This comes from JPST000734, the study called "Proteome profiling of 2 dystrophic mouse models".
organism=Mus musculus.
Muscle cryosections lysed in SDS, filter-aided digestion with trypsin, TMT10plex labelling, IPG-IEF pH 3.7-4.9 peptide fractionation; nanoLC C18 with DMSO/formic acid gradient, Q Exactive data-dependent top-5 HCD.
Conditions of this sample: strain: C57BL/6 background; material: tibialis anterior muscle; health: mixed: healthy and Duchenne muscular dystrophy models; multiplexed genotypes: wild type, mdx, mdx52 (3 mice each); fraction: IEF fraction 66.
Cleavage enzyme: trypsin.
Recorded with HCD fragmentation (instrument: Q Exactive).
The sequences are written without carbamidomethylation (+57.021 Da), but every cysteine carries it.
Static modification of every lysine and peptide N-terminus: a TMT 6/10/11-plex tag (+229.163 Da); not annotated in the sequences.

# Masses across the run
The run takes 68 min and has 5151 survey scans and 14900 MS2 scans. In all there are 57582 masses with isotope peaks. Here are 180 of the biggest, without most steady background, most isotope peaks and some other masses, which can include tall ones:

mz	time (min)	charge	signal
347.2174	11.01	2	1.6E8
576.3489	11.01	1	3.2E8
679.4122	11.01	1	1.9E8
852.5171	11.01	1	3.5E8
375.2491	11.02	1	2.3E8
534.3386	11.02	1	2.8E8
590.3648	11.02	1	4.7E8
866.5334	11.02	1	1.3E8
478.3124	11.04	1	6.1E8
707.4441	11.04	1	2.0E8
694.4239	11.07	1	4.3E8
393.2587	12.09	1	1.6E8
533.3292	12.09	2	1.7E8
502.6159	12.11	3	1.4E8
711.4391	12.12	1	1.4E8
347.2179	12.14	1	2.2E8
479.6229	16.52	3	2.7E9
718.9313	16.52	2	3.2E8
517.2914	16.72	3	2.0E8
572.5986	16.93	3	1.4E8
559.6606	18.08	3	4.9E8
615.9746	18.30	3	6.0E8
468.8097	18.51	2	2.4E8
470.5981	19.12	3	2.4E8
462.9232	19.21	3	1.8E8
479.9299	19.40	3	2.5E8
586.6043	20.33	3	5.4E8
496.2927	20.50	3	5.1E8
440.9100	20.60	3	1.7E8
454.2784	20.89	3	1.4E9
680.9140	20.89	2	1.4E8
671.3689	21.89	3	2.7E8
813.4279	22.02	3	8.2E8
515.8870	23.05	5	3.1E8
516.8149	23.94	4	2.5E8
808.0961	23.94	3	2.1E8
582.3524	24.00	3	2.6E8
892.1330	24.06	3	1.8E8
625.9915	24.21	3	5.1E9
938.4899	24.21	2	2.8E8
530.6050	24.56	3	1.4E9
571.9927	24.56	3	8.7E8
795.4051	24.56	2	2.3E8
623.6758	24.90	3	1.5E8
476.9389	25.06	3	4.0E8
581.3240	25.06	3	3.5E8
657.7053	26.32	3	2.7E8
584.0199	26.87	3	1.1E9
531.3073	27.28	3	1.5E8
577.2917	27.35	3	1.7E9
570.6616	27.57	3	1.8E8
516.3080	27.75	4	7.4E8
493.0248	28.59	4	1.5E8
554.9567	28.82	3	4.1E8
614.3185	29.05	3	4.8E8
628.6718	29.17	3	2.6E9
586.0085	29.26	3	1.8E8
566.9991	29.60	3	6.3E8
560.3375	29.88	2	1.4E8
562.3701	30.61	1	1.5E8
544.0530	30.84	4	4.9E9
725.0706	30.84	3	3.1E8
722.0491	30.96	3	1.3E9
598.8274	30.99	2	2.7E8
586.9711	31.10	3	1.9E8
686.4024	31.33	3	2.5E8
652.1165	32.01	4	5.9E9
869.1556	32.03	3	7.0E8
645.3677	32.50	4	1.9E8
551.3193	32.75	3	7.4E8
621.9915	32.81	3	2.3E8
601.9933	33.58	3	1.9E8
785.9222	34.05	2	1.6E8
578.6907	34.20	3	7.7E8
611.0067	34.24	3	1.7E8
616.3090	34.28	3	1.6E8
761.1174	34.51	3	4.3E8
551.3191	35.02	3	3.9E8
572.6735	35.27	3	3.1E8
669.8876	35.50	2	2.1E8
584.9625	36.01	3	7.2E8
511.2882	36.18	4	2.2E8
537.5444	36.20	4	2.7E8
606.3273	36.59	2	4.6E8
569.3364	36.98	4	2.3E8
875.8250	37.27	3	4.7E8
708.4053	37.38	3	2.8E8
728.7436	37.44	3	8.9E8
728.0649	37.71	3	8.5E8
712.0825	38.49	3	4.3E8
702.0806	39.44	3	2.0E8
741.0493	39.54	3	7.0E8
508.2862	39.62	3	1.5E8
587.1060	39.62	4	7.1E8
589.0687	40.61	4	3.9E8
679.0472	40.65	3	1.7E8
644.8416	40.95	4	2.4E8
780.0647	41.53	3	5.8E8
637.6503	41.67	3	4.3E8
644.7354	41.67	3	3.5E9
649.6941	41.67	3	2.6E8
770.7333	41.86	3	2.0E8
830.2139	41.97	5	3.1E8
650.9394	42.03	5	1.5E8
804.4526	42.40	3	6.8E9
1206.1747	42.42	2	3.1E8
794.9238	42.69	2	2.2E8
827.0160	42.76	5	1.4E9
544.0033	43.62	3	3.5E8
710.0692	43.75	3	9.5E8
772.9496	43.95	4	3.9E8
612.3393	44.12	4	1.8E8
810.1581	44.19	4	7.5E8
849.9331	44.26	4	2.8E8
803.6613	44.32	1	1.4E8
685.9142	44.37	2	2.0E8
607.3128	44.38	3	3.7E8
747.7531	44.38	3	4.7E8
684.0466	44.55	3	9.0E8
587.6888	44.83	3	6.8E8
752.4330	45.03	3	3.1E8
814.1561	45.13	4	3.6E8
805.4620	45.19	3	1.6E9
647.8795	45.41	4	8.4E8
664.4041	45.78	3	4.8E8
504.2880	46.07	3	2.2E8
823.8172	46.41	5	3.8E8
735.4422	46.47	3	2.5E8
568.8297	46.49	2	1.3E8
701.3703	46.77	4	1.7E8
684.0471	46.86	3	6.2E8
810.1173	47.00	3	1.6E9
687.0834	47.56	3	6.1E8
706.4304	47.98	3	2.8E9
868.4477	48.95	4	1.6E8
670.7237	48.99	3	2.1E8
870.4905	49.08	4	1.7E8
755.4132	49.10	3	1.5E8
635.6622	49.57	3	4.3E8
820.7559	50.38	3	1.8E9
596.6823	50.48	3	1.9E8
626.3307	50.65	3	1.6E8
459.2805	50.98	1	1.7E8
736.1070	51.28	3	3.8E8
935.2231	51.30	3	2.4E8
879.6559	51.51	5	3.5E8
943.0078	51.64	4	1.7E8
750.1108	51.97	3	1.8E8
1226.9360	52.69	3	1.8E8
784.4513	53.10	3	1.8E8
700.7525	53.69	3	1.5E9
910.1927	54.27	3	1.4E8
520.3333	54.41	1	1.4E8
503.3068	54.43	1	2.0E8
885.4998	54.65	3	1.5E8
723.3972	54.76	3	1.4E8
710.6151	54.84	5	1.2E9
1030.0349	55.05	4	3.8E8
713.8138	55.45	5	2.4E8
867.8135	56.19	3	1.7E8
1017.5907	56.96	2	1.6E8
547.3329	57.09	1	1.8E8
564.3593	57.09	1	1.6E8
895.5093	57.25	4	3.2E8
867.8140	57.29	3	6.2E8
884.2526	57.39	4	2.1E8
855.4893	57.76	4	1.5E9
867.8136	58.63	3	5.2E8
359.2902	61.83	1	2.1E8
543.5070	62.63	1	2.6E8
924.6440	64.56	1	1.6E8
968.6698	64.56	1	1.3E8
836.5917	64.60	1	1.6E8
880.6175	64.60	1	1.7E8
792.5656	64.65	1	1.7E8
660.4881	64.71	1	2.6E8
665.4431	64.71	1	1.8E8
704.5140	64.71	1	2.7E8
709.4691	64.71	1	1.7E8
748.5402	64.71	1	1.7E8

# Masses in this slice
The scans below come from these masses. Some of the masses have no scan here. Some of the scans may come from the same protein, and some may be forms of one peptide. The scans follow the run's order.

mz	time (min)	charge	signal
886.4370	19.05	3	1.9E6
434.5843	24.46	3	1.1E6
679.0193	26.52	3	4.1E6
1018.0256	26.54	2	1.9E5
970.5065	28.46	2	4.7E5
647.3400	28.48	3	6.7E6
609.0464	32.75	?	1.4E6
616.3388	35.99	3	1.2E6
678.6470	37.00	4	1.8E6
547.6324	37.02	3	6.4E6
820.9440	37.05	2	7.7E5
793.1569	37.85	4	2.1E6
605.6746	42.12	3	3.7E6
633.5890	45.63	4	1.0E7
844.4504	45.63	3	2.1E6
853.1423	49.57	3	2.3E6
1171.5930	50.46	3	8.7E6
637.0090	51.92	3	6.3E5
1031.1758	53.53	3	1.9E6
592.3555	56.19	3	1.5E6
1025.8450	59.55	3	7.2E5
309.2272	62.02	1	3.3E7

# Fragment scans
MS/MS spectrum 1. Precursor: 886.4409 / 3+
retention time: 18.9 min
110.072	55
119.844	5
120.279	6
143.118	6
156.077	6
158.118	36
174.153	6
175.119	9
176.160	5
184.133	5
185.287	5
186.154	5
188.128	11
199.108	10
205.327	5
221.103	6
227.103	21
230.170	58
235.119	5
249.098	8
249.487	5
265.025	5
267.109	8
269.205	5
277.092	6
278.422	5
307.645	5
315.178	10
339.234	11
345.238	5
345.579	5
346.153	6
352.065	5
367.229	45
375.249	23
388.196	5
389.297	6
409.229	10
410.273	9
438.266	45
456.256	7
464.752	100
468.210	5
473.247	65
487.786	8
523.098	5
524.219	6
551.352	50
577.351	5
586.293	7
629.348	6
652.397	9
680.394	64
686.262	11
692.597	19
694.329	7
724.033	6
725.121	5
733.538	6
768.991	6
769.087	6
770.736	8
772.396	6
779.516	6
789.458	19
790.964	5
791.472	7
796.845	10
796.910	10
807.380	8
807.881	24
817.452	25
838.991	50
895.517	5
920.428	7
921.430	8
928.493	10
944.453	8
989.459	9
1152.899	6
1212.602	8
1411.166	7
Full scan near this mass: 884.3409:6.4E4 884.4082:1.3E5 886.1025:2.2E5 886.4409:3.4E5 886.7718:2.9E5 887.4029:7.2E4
Top hit: HALEHPEPESEQN(deam)GLERPGSGR selected as M+1
Conf.: 85%
Other contenders: something else (15%)
Matched peaks:
y1	175.119
y5	473.247
y6	629.348
y6++	315.178
y9	928.493
y9++	464.752
y11++	586.293
y13++	694.329
y17++	920.428
b1	367.229
b2	438.266
b3	551.352
b4	680.394
b5	817.452
b5++	409.229
a1	339.234
a2	410.273
a4	652.397
a5	789.458
PE-CO internal	199.108
PE internal	227.103
HP internal	235.119
EH-H2O internal	249.098
EH internal	267.109
GLER internal	456.256
PESEQN(deam) internal	686.262
immonium H	110.072
intact tag	230.170

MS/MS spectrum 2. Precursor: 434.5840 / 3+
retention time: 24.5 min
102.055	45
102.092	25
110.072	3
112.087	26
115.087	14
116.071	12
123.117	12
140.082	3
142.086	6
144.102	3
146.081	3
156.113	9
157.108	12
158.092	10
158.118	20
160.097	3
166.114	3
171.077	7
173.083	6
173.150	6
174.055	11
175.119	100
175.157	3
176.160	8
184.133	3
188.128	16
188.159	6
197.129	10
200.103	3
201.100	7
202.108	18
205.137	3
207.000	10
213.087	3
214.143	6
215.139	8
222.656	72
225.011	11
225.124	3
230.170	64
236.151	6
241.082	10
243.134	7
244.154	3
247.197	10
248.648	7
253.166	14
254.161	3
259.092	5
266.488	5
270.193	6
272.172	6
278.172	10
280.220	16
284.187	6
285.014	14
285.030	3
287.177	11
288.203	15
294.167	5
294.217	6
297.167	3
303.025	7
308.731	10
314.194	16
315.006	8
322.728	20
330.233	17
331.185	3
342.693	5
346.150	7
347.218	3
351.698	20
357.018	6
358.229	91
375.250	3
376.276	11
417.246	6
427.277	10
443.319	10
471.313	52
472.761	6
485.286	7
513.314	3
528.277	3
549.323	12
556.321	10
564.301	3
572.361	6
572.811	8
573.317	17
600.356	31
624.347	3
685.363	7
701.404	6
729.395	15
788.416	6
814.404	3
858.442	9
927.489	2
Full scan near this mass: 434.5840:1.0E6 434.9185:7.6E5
Top hit: QLEEELRR
Conf.: 99%
Matched peaks:
y1	175.119
y2++	166.114
y3++	222.656
y4++	287.177
y5++	351.698
y7++	472.761
b1	358.229
b2	471.313
b3	600.356
b4	729.395
b5	858.442
y1-H2O	157.108
y1-NH3	158.092
y2-NH3	314.194
y3-NH3	427.277
y3-NH3++	214.143
y4-NH3	556.321
y4-H2O++	278.172
y5-NH3	685.363
y5-H2O++	342.693
y6-NH3	814.404
y7-NH3	927.489
a1	330.233
a2	443.319
a3	572.361
a4	701.404
LE-CO internal	215.139
LE-H2O internal	225.124
EE-H2O internal	241.082
LE internal	243.134
EE internal	259.092
LR internal	270.193
EELR internal	528.277
immonium E	102.055
immonium R-NH3	112.087
intact tag	230.170

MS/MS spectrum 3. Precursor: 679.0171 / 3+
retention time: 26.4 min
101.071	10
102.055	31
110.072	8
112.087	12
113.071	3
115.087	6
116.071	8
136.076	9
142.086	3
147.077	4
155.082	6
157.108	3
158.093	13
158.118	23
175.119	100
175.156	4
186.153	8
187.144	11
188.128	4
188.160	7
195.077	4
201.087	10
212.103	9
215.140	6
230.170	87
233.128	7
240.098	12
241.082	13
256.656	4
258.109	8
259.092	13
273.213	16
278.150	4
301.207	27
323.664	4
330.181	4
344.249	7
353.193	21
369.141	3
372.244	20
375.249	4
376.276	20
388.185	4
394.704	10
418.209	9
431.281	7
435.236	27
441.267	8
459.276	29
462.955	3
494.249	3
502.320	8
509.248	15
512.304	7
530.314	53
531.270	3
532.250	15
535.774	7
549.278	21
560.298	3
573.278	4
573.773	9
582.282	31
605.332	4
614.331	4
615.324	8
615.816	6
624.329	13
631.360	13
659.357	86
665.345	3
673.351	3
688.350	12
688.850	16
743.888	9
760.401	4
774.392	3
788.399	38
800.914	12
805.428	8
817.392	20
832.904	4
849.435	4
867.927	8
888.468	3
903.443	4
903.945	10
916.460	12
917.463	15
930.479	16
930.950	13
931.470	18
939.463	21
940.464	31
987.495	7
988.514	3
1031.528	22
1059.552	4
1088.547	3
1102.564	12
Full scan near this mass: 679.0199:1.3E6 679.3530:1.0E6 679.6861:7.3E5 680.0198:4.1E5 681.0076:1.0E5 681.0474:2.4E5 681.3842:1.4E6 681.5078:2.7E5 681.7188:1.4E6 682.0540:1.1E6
Top hit: AASAEEQATIERNPYR
Conf.: 99%
Matched peaks:
y1	175.119
y3	435.236
y4	549.278
y5++	353.193
y9++	560.298
y10++	624.329
y11++	688.850
y15++	867.927
b1	301.207
b2	372.244
b3	459.276
b4	530.314
b5	659.357
b6	788.399
b7	916.460
b8	987.495
b9	1088.547
b12++	743.888
b13++	800.914
b14++	849.435
y1-H2O	157.108
y1-NH3	158.093
y3-NH3	418.209
y4-H2O	531.270
y4-NH3	532.250
y5-NH3	688.350
y6-NH3	817.392
y7-NH3	930.479
y8-NH3	1031.528
y9-NH3	1102.564
y10-H2O++	615.324
y10-NH3++	615.816
b3-H2O	441.267
b4-H2O	512.304
a1	273.213
a2	344.249
a3	431.281
a4	502.320
a5	631.360
a6	760.401
a7	888.468
TI-CO internal	187.144
AE internal	201.087
NP internal	212.103
TI internal	215.140
EQ-H2O internal	240.098
EE-H2O internal	241.082
EQ internal	258.109
EE internal	259.092
immonium Q	101.071
immonium E	102.055
immonium R-NH3	112.087
immonium Y	136.076
intact tag	230.170

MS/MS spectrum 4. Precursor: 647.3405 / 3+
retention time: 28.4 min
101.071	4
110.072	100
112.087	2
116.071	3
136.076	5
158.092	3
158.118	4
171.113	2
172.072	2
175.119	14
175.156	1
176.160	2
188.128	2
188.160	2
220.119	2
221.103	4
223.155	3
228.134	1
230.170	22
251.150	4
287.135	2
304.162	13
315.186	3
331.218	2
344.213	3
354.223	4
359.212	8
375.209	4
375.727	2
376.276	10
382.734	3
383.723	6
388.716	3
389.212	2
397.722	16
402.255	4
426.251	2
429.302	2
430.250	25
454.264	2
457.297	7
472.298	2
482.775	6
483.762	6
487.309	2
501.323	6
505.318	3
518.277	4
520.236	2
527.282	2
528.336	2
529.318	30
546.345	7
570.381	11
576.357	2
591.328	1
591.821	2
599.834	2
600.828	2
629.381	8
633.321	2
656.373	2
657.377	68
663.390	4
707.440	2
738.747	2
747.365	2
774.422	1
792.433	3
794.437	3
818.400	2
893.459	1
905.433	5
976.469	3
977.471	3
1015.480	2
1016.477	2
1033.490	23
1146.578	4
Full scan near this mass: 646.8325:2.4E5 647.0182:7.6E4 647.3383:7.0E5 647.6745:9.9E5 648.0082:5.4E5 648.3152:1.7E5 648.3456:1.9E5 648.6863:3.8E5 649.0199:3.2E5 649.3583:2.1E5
Top hit: EAVQHLGASANLSEER
Conf.: 99%
Matched peaks:
y1	175.119
y2	304.162
y4	520.236
y5	633.321
y6	747.365
y7	818.400
y8	905.433
y9	976.469
y10	1033.490
y11	1146.578
b1	359.212
b2	430.250
b3	529.318
b4	657.377
b5	794.437
b5++	397.722
b6++	454.264
b7++	482.775
y1-NH3	158.092
y2-NH3	287.135
y10-H2O	1015.480
b5-H2O++	388.716
b5-NH3++	389.212
a1	331.218
a2	402.255
a3	501.323
a4	629.381
AV internal	171.113
HL-CO internal	223.155
VQ internal	228.134
HL internal	251.150
immonium Q	101.071
immonium H	110.072
immonium R-NH3	112.087
intact tag	230.170
y9 iso1	977.471

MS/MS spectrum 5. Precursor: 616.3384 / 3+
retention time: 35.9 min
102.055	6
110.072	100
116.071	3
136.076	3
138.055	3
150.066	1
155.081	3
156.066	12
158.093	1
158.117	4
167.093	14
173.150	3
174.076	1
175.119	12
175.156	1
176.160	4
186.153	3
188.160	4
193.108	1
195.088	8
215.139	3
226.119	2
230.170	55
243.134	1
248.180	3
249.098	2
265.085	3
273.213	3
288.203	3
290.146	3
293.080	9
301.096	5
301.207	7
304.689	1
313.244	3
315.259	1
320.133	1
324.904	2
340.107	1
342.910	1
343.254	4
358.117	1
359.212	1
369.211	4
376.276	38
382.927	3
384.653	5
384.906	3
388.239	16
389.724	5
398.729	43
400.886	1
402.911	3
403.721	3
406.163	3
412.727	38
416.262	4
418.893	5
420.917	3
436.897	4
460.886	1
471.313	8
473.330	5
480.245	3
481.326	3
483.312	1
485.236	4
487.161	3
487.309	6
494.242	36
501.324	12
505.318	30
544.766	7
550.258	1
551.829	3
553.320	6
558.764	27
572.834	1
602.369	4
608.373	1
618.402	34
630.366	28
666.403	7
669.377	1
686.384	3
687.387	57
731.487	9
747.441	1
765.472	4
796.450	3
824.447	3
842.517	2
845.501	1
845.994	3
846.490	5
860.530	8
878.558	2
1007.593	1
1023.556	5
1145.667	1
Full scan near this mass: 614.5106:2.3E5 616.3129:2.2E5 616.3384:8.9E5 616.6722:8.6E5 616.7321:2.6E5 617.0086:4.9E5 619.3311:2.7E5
Top hit: ASLEGHM(diox)EILEK
Conf.: 90%
Matched peaks:
y1	376.276
y2	505.318
y3	618.402
y4	731.487
y5	860.530
y6	1023.556
b1	301.207
b2	388.239
b3	501.324
b4	630.366
b5	687.387
b6	824.447
b6++	412.727
b7++	494.242
b8++	558.764
y2-H2O	487.309
y5-H2O	842.517
b3-H2O	483.312
b5-H2O	669.377
b6-H2O++	403.721
b7-H2O++	485.236
a1	273.213
a3	473.330
a4	602.369
a6	796.450
GH-CO internal	167.093
GH internal	195.088
LE-CO internal	215.139
LE internal	243.134
M(diox)E-CO internal	265.085
M(diox)E internal	293.080
HM(diox) internal	301.096
GHM(diox) internal	358.117
M(diox)EI internal	406.163
EGHM(diox) internal	487.161
immonium E	102.055
immonium H	110.072
intact tag	230.170

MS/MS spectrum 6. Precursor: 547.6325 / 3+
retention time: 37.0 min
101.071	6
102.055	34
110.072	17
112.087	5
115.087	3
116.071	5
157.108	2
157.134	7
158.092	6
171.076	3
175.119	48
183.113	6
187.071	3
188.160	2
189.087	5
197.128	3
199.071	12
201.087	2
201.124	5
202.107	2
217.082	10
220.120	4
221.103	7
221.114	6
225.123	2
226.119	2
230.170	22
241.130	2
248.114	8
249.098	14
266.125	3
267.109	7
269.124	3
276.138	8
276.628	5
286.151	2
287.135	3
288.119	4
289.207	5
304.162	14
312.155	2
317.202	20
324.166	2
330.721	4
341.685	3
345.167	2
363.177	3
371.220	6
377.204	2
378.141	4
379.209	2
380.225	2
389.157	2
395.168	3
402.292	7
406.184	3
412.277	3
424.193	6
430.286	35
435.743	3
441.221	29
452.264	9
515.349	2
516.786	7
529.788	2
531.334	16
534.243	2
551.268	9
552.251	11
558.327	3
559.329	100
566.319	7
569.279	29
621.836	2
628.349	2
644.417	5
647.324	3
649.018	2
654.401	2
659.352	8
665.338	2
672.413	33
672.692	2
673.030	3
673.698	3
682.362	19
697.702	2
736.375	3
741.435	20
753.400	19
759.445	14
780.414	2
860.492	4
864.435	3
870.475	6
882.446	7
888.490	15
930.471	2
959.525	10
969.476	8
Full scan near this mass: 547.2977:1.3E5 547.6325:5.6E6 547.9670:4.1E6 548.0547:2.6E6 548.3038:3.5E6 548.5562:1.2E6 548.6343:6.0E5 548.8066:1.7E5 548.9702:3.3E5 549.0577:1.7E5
Top hit: SLELSEALQHER
Conf.: 99%
Matched peaks:
y1	175.119
y2	304.162
y3	441.221
y3++	221.114
y4	569.279
y5	682.362
y5++	341.685
y6	753.400
y6++	377.204
y7	882.446
y8	969.476
b1	317.202
b2	430.286
b3	559.329
b4	672.413
b5	759.445
b6	888.490
b7	959.525
y1-H2O	157.108
y1-NH3	158.092
y2-H2O	286.151
y2-NH3	287.135
y3-NH3	424.193
y4-H2O	551.268
y4-NH3	552.251
y4-H2O++	276.138
y4-NH3++	276.628
y5-NH3	665.338
y6-NH3	736.375
y7-H2O	864.435
b2-H2O	412.277
b4-H2O	654.401
b5-H2O	741.435
b6-H2O	870.475
a1	289.207
a2	402.292
a3	531.334
a4	644.417
a6	860.492
LS-H2O internal	183.113
SE-CO internal	189.087
SE-H2O internal	199.071
EA internal	201.087
LS internal	201.124
SE internal	217.082
HE-H2O internal	249.098
QH internal	266.125
HE internal	267.109
SEA internal	288.119
LQH internal	379.209
QHE internal	395.168
immonium Q	101.071
immonium E	102.055
immonium H	110.072
immonium R-NH3	112.087
intact tag	230.170

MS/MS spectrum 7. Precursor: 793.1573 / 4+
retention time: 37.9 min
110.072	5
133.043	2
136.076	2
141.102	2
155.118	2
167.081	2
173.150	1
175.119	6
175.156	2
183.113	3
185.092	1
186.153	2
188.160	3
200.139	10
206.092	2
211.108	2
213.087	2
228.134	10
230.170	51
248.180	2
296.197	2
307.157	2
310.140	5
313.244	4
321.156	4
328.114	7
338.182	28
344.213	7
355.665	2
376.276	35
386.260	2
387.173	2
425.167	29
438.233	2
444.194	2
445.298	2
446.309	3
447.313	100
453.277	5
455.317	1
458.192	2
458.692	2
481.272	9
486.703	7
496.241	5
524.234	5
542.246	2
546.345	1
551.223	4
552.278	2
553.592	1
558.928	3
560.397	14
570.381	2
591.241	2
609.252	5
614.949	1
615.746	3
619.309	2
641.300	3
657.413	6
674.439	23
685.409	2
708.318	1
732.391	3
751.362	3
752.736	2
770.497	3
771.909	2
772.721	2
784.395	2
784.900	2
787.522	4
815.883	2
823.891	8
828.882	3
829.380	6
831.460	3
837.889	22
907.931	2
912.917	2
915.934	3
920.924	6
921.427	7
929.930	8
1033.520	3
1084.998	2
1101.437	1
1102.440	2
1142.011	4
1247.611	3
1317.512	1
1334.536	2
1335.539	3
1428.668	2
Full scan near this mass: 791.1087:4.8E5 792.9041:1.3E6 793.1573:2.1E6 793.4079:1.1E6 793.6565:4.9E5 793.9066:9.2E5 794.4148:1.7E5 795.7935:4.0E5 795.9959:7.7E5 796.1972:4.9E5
Top hit: NHCCNGEESKPSPPDDVLNIAK selected as M+1
Conf.: 99%
Matched peaks:
y1	376.276
y2	447.313
y3	560.397
y4	674.439
y5	787.522
b1	344.213
b2	481.272
b3	641.300
b3++	321.156
b5++	458.192
b6++	486.703
b7	1101.437
b7++	551.223
b8++	615.746
b9	1317.512
b10++	837.889
b10+++	558.928
b12++	929.930
b16++	1142.011
y4-NH3	657.413
y5-NH3	770.497
b10-H2O++	828.882
b10-NH3++	829.380
b12-H2O++	920.924
b12-NH3++	921.427
a2	453.277
PS-H2O internal	167.081
PS internal	185.092
LN-CO internal	200.139
PD internal	213.087
LN internal	228.134
PPD internal	310.140
PDD internal	328.114
PPDD internal	425.167
SK internal	445.298
KP internal	455.317
PPDDV internal	524.234
PSPPDD internal	609.252
immonium H	110.072
immonium C(cam)	133.043
intact tag	230.170
b5++ iso1	458.692
b7 iso1	1102.440

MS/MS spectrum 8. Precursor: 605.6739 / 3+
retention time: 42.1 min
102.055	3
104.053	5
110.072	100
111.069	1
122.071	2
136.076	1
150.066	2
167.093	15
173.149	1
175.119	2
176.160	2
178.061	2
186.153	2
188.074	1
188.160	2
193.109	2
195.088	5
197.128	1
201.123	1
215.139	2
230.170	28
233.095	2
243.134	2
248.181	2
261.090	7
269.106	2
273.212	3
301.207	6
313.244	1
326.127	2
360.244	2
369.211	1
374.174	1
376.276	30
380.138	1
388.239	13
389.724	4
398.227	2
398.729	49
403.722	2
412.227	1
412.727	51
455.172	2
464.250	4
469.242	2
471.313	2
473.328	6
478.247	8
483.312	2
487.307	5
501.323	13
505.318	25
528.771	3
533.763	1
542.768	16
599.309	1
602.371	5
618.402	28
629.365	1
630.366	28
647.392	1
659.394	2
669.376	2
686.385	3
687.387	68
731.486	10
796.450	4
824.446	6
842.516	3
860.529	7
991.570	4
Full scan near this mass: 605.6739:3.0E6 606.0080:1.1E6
Relative to scan 5, this peptide measures about 31.99 Da lighter. Recurring here: scan 5's b5, b6, b6++, y1, y2, y3, y4 and y5. Shifted by that mass, divided by the ion's charge: scan 5's b7++ to 478.247, b8++ to 542.768, y6 to 991.570.
Top hit: ASLEGHMEILEK
Conf.: 99%
Matched peaks:
y1	376.276
y2	505.318
y3	618.402
y4	731.486
y5	860.529
y6	991.570
b1	301.207
b2	388.239
b3	501.323
b4	630.366
b5	687.387
b6	824.446
b6++	412.727
b7++	478.247
b8++	542.768
b9++	599.309
y2-H2O	487.307
y5-H2O	842.516
b3-H2O	483.312
b5-H2O	669.376
b6-H2O++	403.722
b7-H2O++	469.242
b8-H2O++	533.763
a1	273.212
a2	360.244
a3	473.328
a4	602.371
a5	659.394
a6	796.450
GH-CO internal	167.093
GH internal	195.088
SL internal	201.123
LE-CO internal	215.139
ME-CO internal	233.095
LE internal	243.134
ME internal	261.090
HM internal	269.106
GHM internal	326.127
MEI internal	374.174
EGHM internal	455.172
immonium E	102.055
immonium M	104.053
immonium H	110.072
intact tag	230.170

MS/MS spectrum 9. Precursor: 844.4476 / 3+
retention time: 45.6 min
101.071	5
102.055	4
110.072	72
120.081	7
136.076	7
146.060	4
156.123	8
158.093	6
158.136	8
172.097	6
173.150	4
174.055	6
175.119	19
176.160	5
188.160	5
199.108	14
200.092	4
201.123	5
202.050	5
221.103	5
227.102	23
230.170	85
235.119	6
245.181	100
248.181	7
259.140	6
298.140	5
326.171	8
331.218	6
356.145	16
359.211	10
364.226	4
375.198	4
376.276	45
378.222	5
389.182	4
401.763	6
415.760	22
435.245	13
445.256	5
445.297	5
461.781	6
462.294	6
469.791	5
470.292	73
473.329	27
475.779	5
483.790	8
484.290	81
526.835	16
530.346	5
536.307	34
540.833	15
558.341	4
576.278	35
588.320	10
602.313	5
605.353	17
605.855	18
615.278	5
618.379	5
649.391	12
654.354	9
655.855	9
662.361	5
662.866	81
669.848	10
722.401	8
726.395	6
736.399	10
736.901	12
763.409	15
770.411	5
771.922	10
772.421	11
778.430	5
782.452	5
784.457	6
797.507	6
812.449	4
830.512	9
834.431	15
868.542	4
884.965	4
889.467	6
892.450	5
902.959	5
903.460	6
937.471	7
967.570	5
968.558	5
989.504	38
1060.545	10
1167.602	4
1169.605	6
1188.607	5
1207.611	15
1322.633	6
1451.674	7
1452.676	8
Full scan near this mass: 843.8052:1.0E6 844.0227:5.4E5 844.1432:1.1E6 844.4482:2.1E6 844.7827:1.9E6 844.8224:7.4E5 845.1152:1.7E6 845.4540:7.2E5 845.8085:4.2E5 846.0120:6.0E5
Top hit: EKNHIEDFAPEVAW(diox)VTR
Conf.: 85%
Other contenders: something else (15%)
Matched peaks:
y1	175.119
y6	763.409
y7	892.450
y8	989.504
y9	1060.545
y10	1207.611
y11	1322.633
y12	1451.674
b1	359.211
b3	830.512
b3++	415.760
b4	967.570
b4++	484.290
b5++	540.833
b6++	605.353
b7++	662.866
b8++	736.399
b9++	771.922
b11++	884.965
y1-NH3	158.093
y2-NH3	259.140
y4-NH3	576.278
b4-NH3++	475.779
b7-NH3++	654.354
a1	331.218
APE internal	298.140
PEV internal	326.171
VAW(diox) internal	389.182
PEVAW(diox) internal	615.278
immonium E	102.055
immonium H	110.072
immonium F	120.081
intact tag	230.170
b6++ iso1	605.855
b8++ iso1	736.901
b9++ iso1	772.421
y12 iso1	1452.676

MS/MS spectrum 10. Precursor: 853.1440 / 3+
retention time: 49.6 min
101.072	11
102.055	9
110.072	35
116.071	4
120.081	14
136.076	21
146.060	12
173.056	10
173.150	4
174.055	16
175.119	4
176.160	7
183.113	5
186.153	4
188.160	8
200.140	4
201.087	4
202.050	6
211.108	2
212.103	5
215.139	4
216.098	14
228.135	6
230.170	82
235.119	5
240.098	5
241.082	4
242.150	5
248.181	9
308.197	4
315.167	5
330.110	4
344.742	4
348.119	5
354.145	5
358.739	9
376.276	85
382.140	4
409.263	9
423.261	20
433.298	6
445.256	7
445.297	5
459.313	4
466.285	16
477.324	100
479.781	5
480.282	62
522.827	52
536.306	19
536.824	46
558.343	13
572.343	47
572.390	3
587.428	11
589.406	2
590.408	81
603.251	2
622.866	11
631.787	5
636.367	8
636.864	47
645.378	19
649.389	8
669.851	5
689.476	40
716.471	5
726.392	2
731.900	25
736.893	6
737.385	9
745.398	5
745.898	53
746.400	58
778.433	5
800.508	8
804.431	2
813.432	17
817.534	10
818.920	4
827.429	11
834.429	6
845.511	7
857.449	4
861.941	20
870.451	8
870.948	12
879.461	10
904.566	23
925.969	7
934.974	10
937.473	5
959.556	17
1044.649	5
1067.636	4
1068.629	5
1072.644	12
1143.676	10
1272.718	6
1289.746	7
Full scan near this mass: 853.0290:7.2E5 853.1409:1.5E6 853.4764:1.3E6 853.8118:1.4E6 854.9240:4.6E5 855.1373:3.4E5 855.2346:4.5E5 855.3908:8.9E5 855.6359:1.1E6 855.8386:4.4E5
Top hit: KEENLAEW(diox)YSQVITK
Conf.: 90%
Matched peaks:
y1	376.276
y2	477.324
y3	590.408
y4	689.476
y5	817.534
y6	904.566
y7	1067.636
b1	587.428
b2	716.471
b2++	358.739
b3	845.511
b3++	423.261
b4	959.556
b4++	480.282
b5	1072.644
b5++	536.824
b6	1143.676
b6++	572.343
b7	1272.718
b7++	636.864
b8++	745.898
b9++	827.429
b10++	870.948
b11++	934.974
y2-H2O	459.313
y5-NH3	800.508
b8-H2O++	736.893
b8-NH3++	737.385
b9-NH3++	818.920
b10-H2O++	861.941
b11-H2O++	925.969
a5	1044.649
NL-CO internal	200.140
AE internal	201.087
IT internal	215.139
SQ internal	216.098
NL internal	228.135
SQV internal	315.167
EW(diox)-H2O internal	330.110
EW(diox) internal	348.119
W(diox)Y-CO internal	354.145
W(diox)Y internal	382.140
immonium Q	101.072
immonium E	102.055
immonium Y	136.076
intact tag	230.170
b8++ iso1	746.400

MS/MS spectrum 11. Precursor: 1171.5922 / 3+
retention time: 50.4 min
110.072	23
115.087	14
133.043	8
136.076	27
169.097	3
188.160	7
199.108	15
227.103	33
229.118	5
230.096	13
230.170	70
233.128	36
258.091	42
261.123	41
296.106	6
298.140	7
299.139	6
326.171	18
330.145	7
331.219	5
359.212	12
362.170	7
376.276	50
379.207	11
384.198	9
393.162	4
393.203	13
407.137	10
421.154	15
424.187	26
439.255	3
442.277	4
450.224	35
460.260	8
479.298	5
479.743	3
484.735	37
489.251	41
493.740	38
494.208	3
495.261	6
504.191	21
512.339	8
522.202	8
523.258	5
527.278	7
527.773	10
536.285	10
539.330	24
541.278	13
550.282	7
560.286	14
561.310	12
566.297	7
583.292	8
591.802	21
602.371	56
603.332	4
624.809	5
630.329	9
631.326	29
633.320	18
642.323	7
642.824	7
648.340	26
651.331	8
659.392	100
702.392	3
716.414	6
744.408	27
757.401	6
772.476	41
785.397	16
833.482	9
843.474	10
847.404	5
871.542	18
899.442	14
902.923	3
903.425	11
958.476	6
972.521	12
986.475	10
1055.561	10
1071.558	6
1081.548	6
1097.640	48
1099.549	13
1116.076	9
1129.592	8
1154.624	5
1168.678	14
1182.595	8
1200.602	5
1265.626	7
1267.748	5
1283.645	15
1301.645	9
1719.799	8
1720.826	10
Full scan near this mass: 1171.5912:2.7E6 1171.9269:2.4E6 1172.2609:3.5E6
Top hit: ETTSHNSLTTPCYTPYYVAPEVLGPEK
Conf.: 99%
Matched peaks:
y1	376.276
y3	602.371
y4	659.392
y5	772.476
y6	871.542
y8	1097.640
y9	1168.678
y10	1267.748
b1	359.212
b2	460.260
b3	561.310
b4	648.340
b5	785.397
b5++	393.203
b6	899.442
b6++	450.224
b7	986.475
b7++	493.740
b8	1099.549
b8++	550.282
b9	1200.602
b10	1301.645
b10++	651.331
b4-H2O	630.329
b5-H2O++	384.198
b7-H2O++	484.735
b8-H2O	1081.548
b8-H2O++	541.278
b9-H2O	1182.595
b9-H2O++	591.802
b10-H2O	1283.645
b10-H2O++	642.323
b14-H2O++	902.923
a1	331.219
a5	757.401
a7	958.476
a8	1071.558
AP internal	169.097
TP internal	199.108
PE internal	227.103
EV internal	229.118
PC-CO internal	230.096
PY-CO internal	233.128
PC internal	258.091
PY internal	261.123
APE internal	298.140
PEV internal	326.171
YTP internal	362.170
PCY internal	421.154
PYY internal	424.187
PEVL internal	439.255
TPCY internal	522.202
PYYV internal	523.258
immonium H	110.072
immonium C(cam)	133.043
immonium Y	136.076
intact tag	230.170
b10-H2O++ iso1	642.824

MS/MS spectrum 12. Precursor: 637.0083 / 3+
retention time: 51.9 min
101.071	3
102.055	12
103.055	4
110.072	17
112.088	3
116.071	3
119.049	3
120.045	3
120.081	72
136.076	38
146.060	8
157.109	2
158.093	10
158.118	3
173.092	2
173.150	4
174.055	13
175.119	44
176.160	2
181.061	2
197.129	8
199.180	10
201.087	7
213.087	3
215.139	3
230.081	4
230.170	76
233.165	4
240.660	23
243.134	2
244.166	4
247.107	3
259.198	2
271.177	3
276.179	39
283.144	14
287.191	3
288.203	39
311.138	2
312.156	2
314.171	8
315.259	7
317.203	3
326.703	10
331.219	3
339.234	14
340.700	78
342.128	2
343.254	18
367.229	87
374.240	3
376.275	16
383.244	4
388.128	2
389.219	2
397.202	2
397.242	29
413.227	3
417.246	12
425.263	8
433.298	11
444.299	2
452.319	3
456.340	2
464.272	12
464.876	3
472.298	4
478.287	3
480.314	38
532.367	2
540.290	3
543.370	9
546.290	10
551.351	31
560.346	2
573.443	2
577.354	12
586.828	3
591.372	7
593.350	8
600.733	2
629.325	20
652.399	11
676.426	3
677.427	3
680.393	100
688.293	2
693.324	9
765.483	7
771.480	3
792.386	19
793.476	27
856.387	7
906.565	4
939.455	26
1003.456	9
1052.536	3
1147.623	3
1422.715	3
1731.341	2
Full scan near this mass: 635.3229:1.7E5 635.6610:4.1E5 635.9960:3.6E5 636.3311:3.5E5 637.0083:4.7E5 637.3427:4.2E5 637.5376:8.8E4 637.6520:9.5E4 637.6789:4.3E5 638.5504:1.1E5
Top hit: HIAELIFYM(ox)EELR
Conf.: 99%
Matched peaks:
y1	175.119
y2	288.203
y3	417.246
y4	546.290
y5	693.324
y6	856.387
y7	1003.456
b1	367.229
b2	480.314
b2++	240.660
b3	551.351
b3++	276.179
b4	680.393
b4++	340.700
b5	793.476
b5++	397.242
b6	906.565
y1-H2O	157.109
y1-NH3	158.093
y2-NH3	271.177
y5-CH4SO	629.325
y6-CH4SO	792.386
y7-CH4SO	939.455
y8-CH4SO	1052.536
a1	339.234
a2	452.319
a4	652.399
a5	765.483
AE-CO internal	173.092
AE internal	201.087
EL-CO internal	215.139
EL internal	243.134
FY-CO internal	283.144
FY internal	311.138
IAE internal	314.171
immonium E	102.055
immonium H	110.072
immonium R-NH3	112.088
immonium F	120.081
immonium Y	136.076
intact tag	230.170

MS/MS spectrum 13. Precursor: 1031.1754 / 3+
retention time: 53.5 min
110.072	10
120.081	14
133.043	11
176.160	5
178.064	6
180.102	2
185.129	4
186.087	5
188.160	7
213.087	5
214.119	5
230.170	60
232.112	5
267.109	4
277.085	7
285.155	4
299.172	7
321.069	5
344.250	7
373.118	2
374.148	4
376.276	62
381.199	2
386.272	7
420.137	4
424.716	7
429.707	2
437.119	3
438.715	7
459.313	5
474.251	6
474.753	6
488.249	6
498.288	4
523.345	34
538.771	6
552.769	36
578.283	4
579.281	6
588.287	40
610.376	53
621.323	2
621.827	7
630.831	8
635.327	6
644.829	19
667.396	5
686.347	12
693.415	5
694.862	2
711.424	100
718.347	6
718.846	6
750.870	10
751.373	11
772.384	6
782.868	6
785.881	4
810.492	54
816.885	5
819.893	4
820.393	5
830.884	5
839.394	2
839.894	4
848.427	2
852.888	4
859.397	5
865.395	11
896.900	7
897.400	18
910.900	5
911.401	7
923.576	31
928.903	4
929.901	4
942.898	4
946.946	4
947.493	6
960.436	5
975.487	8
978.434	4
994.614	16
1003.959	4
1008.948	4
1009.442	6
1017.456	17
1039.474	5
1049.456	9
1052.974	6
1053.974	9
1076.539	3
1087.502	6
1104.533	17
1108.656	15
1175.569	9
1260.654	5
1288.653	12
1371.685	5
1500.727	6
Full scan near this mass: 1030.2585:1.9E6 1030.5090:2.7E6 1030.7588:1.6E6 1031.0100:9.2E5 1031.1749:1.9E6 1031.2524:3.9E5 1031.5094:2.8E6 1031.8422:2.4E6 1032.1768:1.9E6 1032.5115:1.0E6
Top hit: RECNSVEALM(ox)ECCVNALVTSFK
Conf.: 99%
Matched peaks:
y1	376.276
y2	523.345
y3	610.376
y4	711.424
y5	810.492
y6	923.576
y7	994.614
y8	1108.656
b1	386.272
b5++	438.715
b6	975.487
b6++	488.249
b7	1104.533
b7++	552.769
b8	1175.569
b8++	588.287
b9	1288.653
b9++	644.829
b10++	718.347
b11++	782.868
b13++	942.898
b15++	1049.456
y4-H2O	693.415
b2-NH3	498.288
b5-NH3	859.397
b5-H2O++	429.707
b7-NH3	1087.502
b8-H2O++	579.281
b10-CH4SO	1371.685
b11-CH4SO	1500.727
a6	947.493
a7	1076.539
a9	1260.654
AL internal	185.129
NA internal	186.087
VN internal	214.119
M(ox)E internal	277.085
VNA internal	285.155
NAL internal	299.172
CC internal	321.069
CVN internal	374.148
CCV internal	420.137
M(ox)EC internal	437.119
immonium F	120.081
immonium C(cam)	133.043
intact tag	230.170
b10++ iso1	718.846

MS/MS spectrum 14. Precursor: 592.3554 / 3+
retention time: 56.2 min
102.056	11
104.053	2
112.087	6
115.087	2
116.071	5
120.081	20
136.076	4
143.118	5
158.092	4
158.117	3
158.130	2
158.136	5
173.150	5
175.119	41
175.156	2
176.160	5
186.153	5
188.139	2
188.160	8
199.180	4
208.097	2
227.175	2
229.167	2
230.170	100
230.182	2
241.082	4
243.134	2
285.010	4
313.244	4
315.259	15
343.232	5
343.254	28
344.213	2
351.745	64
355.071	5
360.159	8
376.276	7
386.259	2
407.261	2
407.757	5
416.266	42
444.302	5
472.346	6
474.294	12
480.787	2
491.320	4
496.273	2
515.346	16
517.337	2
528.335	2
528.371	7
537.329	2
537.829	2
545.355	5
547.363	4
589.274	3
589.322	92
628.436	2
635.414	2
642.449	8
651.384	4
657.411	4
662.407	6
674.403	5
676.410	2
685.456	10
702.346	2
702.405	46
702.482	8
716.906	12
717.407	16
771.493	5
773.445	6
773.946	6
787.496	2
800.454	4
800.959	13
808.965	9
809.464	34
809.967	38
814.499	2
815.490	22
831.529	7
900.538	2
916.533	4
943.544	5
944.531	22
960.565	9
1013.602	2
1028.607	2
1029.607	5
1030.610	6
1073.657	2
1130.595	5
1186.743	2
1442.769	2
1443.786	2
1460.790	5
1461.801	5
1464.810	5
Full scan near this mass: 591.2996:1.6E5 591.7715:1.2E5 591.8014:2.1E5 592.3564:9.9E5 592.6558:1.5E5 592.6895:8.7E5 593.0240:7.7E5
Top hit: LMDLLEEGLKR
Conf.: 99%
Matched peaks:
y1	175.119
y4	702.482
y4++	351.745
y5	831.529
y5++	416.266
y6	960.565
y6++	480.787
y7	1073.657
y7++	537.329
y8	1186.743
y9++	651.384
y10++	716.906
b1	343.254
b2	474.294
b3	589.322
b4	702.405
b5	815.490
b6	944.531
b8	1130.595
y1-NH3	158.092
y2-NH3	515.346
y3-NH3	628.436
y4-NH3	685.456
y4-NH3++	343.232
y5-NH3	814.499
y5-H2O++	407.261
y5-NH3++	407.757
y6-NH3	943.544
a1	315.259
a5	787.496
a6	916.533
LL-CO internal	199.180
LL internal	227.175
LE internal	243.134
MDL internal	360.159
GLK internal	528.371
EGLK internal	657.411
immonium E	102.056
immonium M	104.053
immonium R-NH3	112.087
intact tag	230.170
y7++ iso1	537.829
y10++ iso1	717.407

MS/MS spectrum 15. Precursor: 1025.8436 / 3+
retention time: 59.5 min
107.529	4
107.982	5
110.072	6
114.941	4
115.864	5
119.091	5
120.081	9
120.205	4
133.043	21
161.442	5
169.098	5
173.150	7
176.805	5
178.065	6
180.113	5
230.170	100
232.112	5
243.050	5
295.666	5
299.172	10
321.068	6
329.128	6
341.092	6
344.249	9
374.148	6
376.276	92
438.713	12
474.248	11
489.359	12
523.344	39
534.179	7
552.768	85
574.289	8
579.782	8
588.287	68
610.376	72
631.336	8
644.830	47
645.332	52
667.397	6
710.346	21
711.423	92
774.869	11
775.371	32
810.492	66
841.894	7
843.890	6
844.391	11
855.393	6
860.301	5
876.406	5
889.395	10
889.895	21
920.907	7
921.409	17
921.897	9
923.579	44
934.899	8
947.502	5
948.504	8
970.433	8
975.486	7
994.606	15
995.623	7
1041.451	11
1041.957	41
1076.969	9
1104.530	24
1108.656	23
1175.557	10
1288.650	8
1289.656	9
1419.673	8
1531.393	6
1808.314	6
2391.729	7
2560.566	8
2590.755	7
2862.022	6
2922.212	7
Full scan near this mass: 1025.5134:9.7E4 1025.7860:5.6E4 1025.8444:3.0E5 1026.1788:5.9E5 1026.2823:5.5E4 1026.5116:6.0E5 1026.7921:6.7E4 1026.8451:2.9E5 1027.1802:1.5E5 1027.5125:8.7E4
Compared with scan 13, this peptide measures about 16.00 Da lighter. Shared peaks include scan 13's y1, y2, y3, y4, y5, y6, y7 and y8. Shifted by that mass, divided by the ion's charge: scan 13's b10++ to 710.346, b11++ to 774.869, b13++ to 934.899, b15++ to 1041.451.
Top hit: RECNSVEALMECCVNALVTSFK
Conf.: 99%
Matched peaks:
y1	376.276
y2	523.344
y3	610.376
y4	711.423
y5	810.492
y6	923.579
y7	994.606
y8	1108.656
b5++	438.713
b6	975.486
b7	1104.530
b7++	552.768
b8	1175.557
b8++	588.287
b9	1288.650
b9++	644.830
b10++	710.346
b11++	774.869
b13++	934.899
b15++	1041.451
b16++	1076.969
NAL internal	299.172
CC internal	321.068
CVN internal	374.148
CCVN internal	534.179
immonium F	120.081
immonium C(cam)	133.043
intact tag	230.170
b9++ iso1	645.332
b9 iso1	1289.656

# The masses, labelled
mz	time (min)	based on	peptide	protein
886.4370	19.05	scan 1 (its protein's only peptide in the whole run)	HALEHPEPESEQN(deam)GLERPGSGR selected as M+1	Ankrd2 (rests on one peptide)
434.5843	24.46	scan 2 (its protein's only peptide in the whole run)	QLEEELRR	Cep135 (or a close relative) (rests on one peptide)
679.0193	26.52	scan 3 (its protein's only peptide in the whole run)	AASAEEQATIERNPYR	Mrps7 (rests on one peptide)
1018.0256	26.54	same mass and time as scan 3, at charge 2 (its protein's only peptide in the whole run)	AASAEEQATIERNPYR	Mrps7 (rests on one peptide)
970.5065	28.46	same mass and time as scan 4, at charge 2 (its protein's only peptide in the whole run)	EAVQHLGASANLSEER	Commd5 (rests on one peptide)
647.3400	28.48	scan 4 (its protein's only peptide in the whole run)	EAVQHLGASANLSEER	Commd5 (rests on one peptide)
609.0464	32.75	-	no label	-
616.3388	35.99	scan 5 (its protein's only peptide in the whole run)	ASLEGHM(diox)EILEK	Ankrd2 (rests on one peptide)
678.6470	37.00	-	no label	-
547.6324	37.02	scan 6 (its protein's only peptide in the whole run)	SLELSEALQHER	Pcnt (rests on one peptide)
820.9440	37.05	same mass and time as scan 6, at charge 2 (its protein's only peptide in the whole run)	SLELSEALQHER	Pcnt (rests on one peptide)
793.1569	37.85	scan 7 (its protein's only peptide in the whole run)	NHCCNGEESKPSPPDDVLNIAK selected as M+1	Pcnt (rests on one peptide)
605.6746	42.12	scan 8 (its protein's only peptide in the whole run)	ASLEGHMEILEK	Ankrd2 (rests on one peptide)
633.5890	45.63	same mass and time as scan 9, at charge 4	EKNHIEDFAPEVAW(diox)VTR	Eprs1
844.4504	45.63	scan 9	EKNHIEDFAPEVAW(diox)VTR	Eprs1
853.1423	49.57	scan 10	KEENLAEW(diox)YSQVITK	Eprs1
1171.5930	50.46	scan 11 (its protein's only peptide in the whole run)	ETTSHNSLTTPCYTPYYVAPEVLGPEK	Mapkapk2 (rests on one peptide)
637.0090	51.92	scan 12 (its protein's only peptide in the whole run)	HIAELIFYM(ox)EELR	Nckap1 (rests on one peptide)
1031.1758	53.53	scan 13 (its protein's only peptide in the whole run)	RECNSVEALM(ox)ECCVNALVTSFK	Cul5 (rests on one peptide)
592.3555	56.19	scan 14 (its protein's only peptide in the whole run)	LMDLLEEGLKR	Rars1 (rests on one peptide)
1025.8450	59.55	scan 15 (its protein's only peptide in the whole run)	RECNSVEALMECCVNALVTSFK	Cul5 (rests on one peptide)
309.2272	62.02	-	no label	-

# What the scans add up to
- Scans 1, 5 and 8: 2 peptides of Ankyrin repeat domain-containing protein 2 (Ankrd2, Q9WV06). These scans cover residues 157-168 and 298-319 of its 328 residues.
- Scans 6 and 7: 2 peptides of Pericentrin (Pcnt, P48725). These scans cover residues 1769-1790 and 2395-2406 of its 2898 residues.
- Scans 9 and 10: 2 peptides of Bifunctional glutamate/proline--tRNA ligase (Eprs1, Q8CGC7). These scans cover residues 1020-1034 and 1090-1106 of its 1512 residues.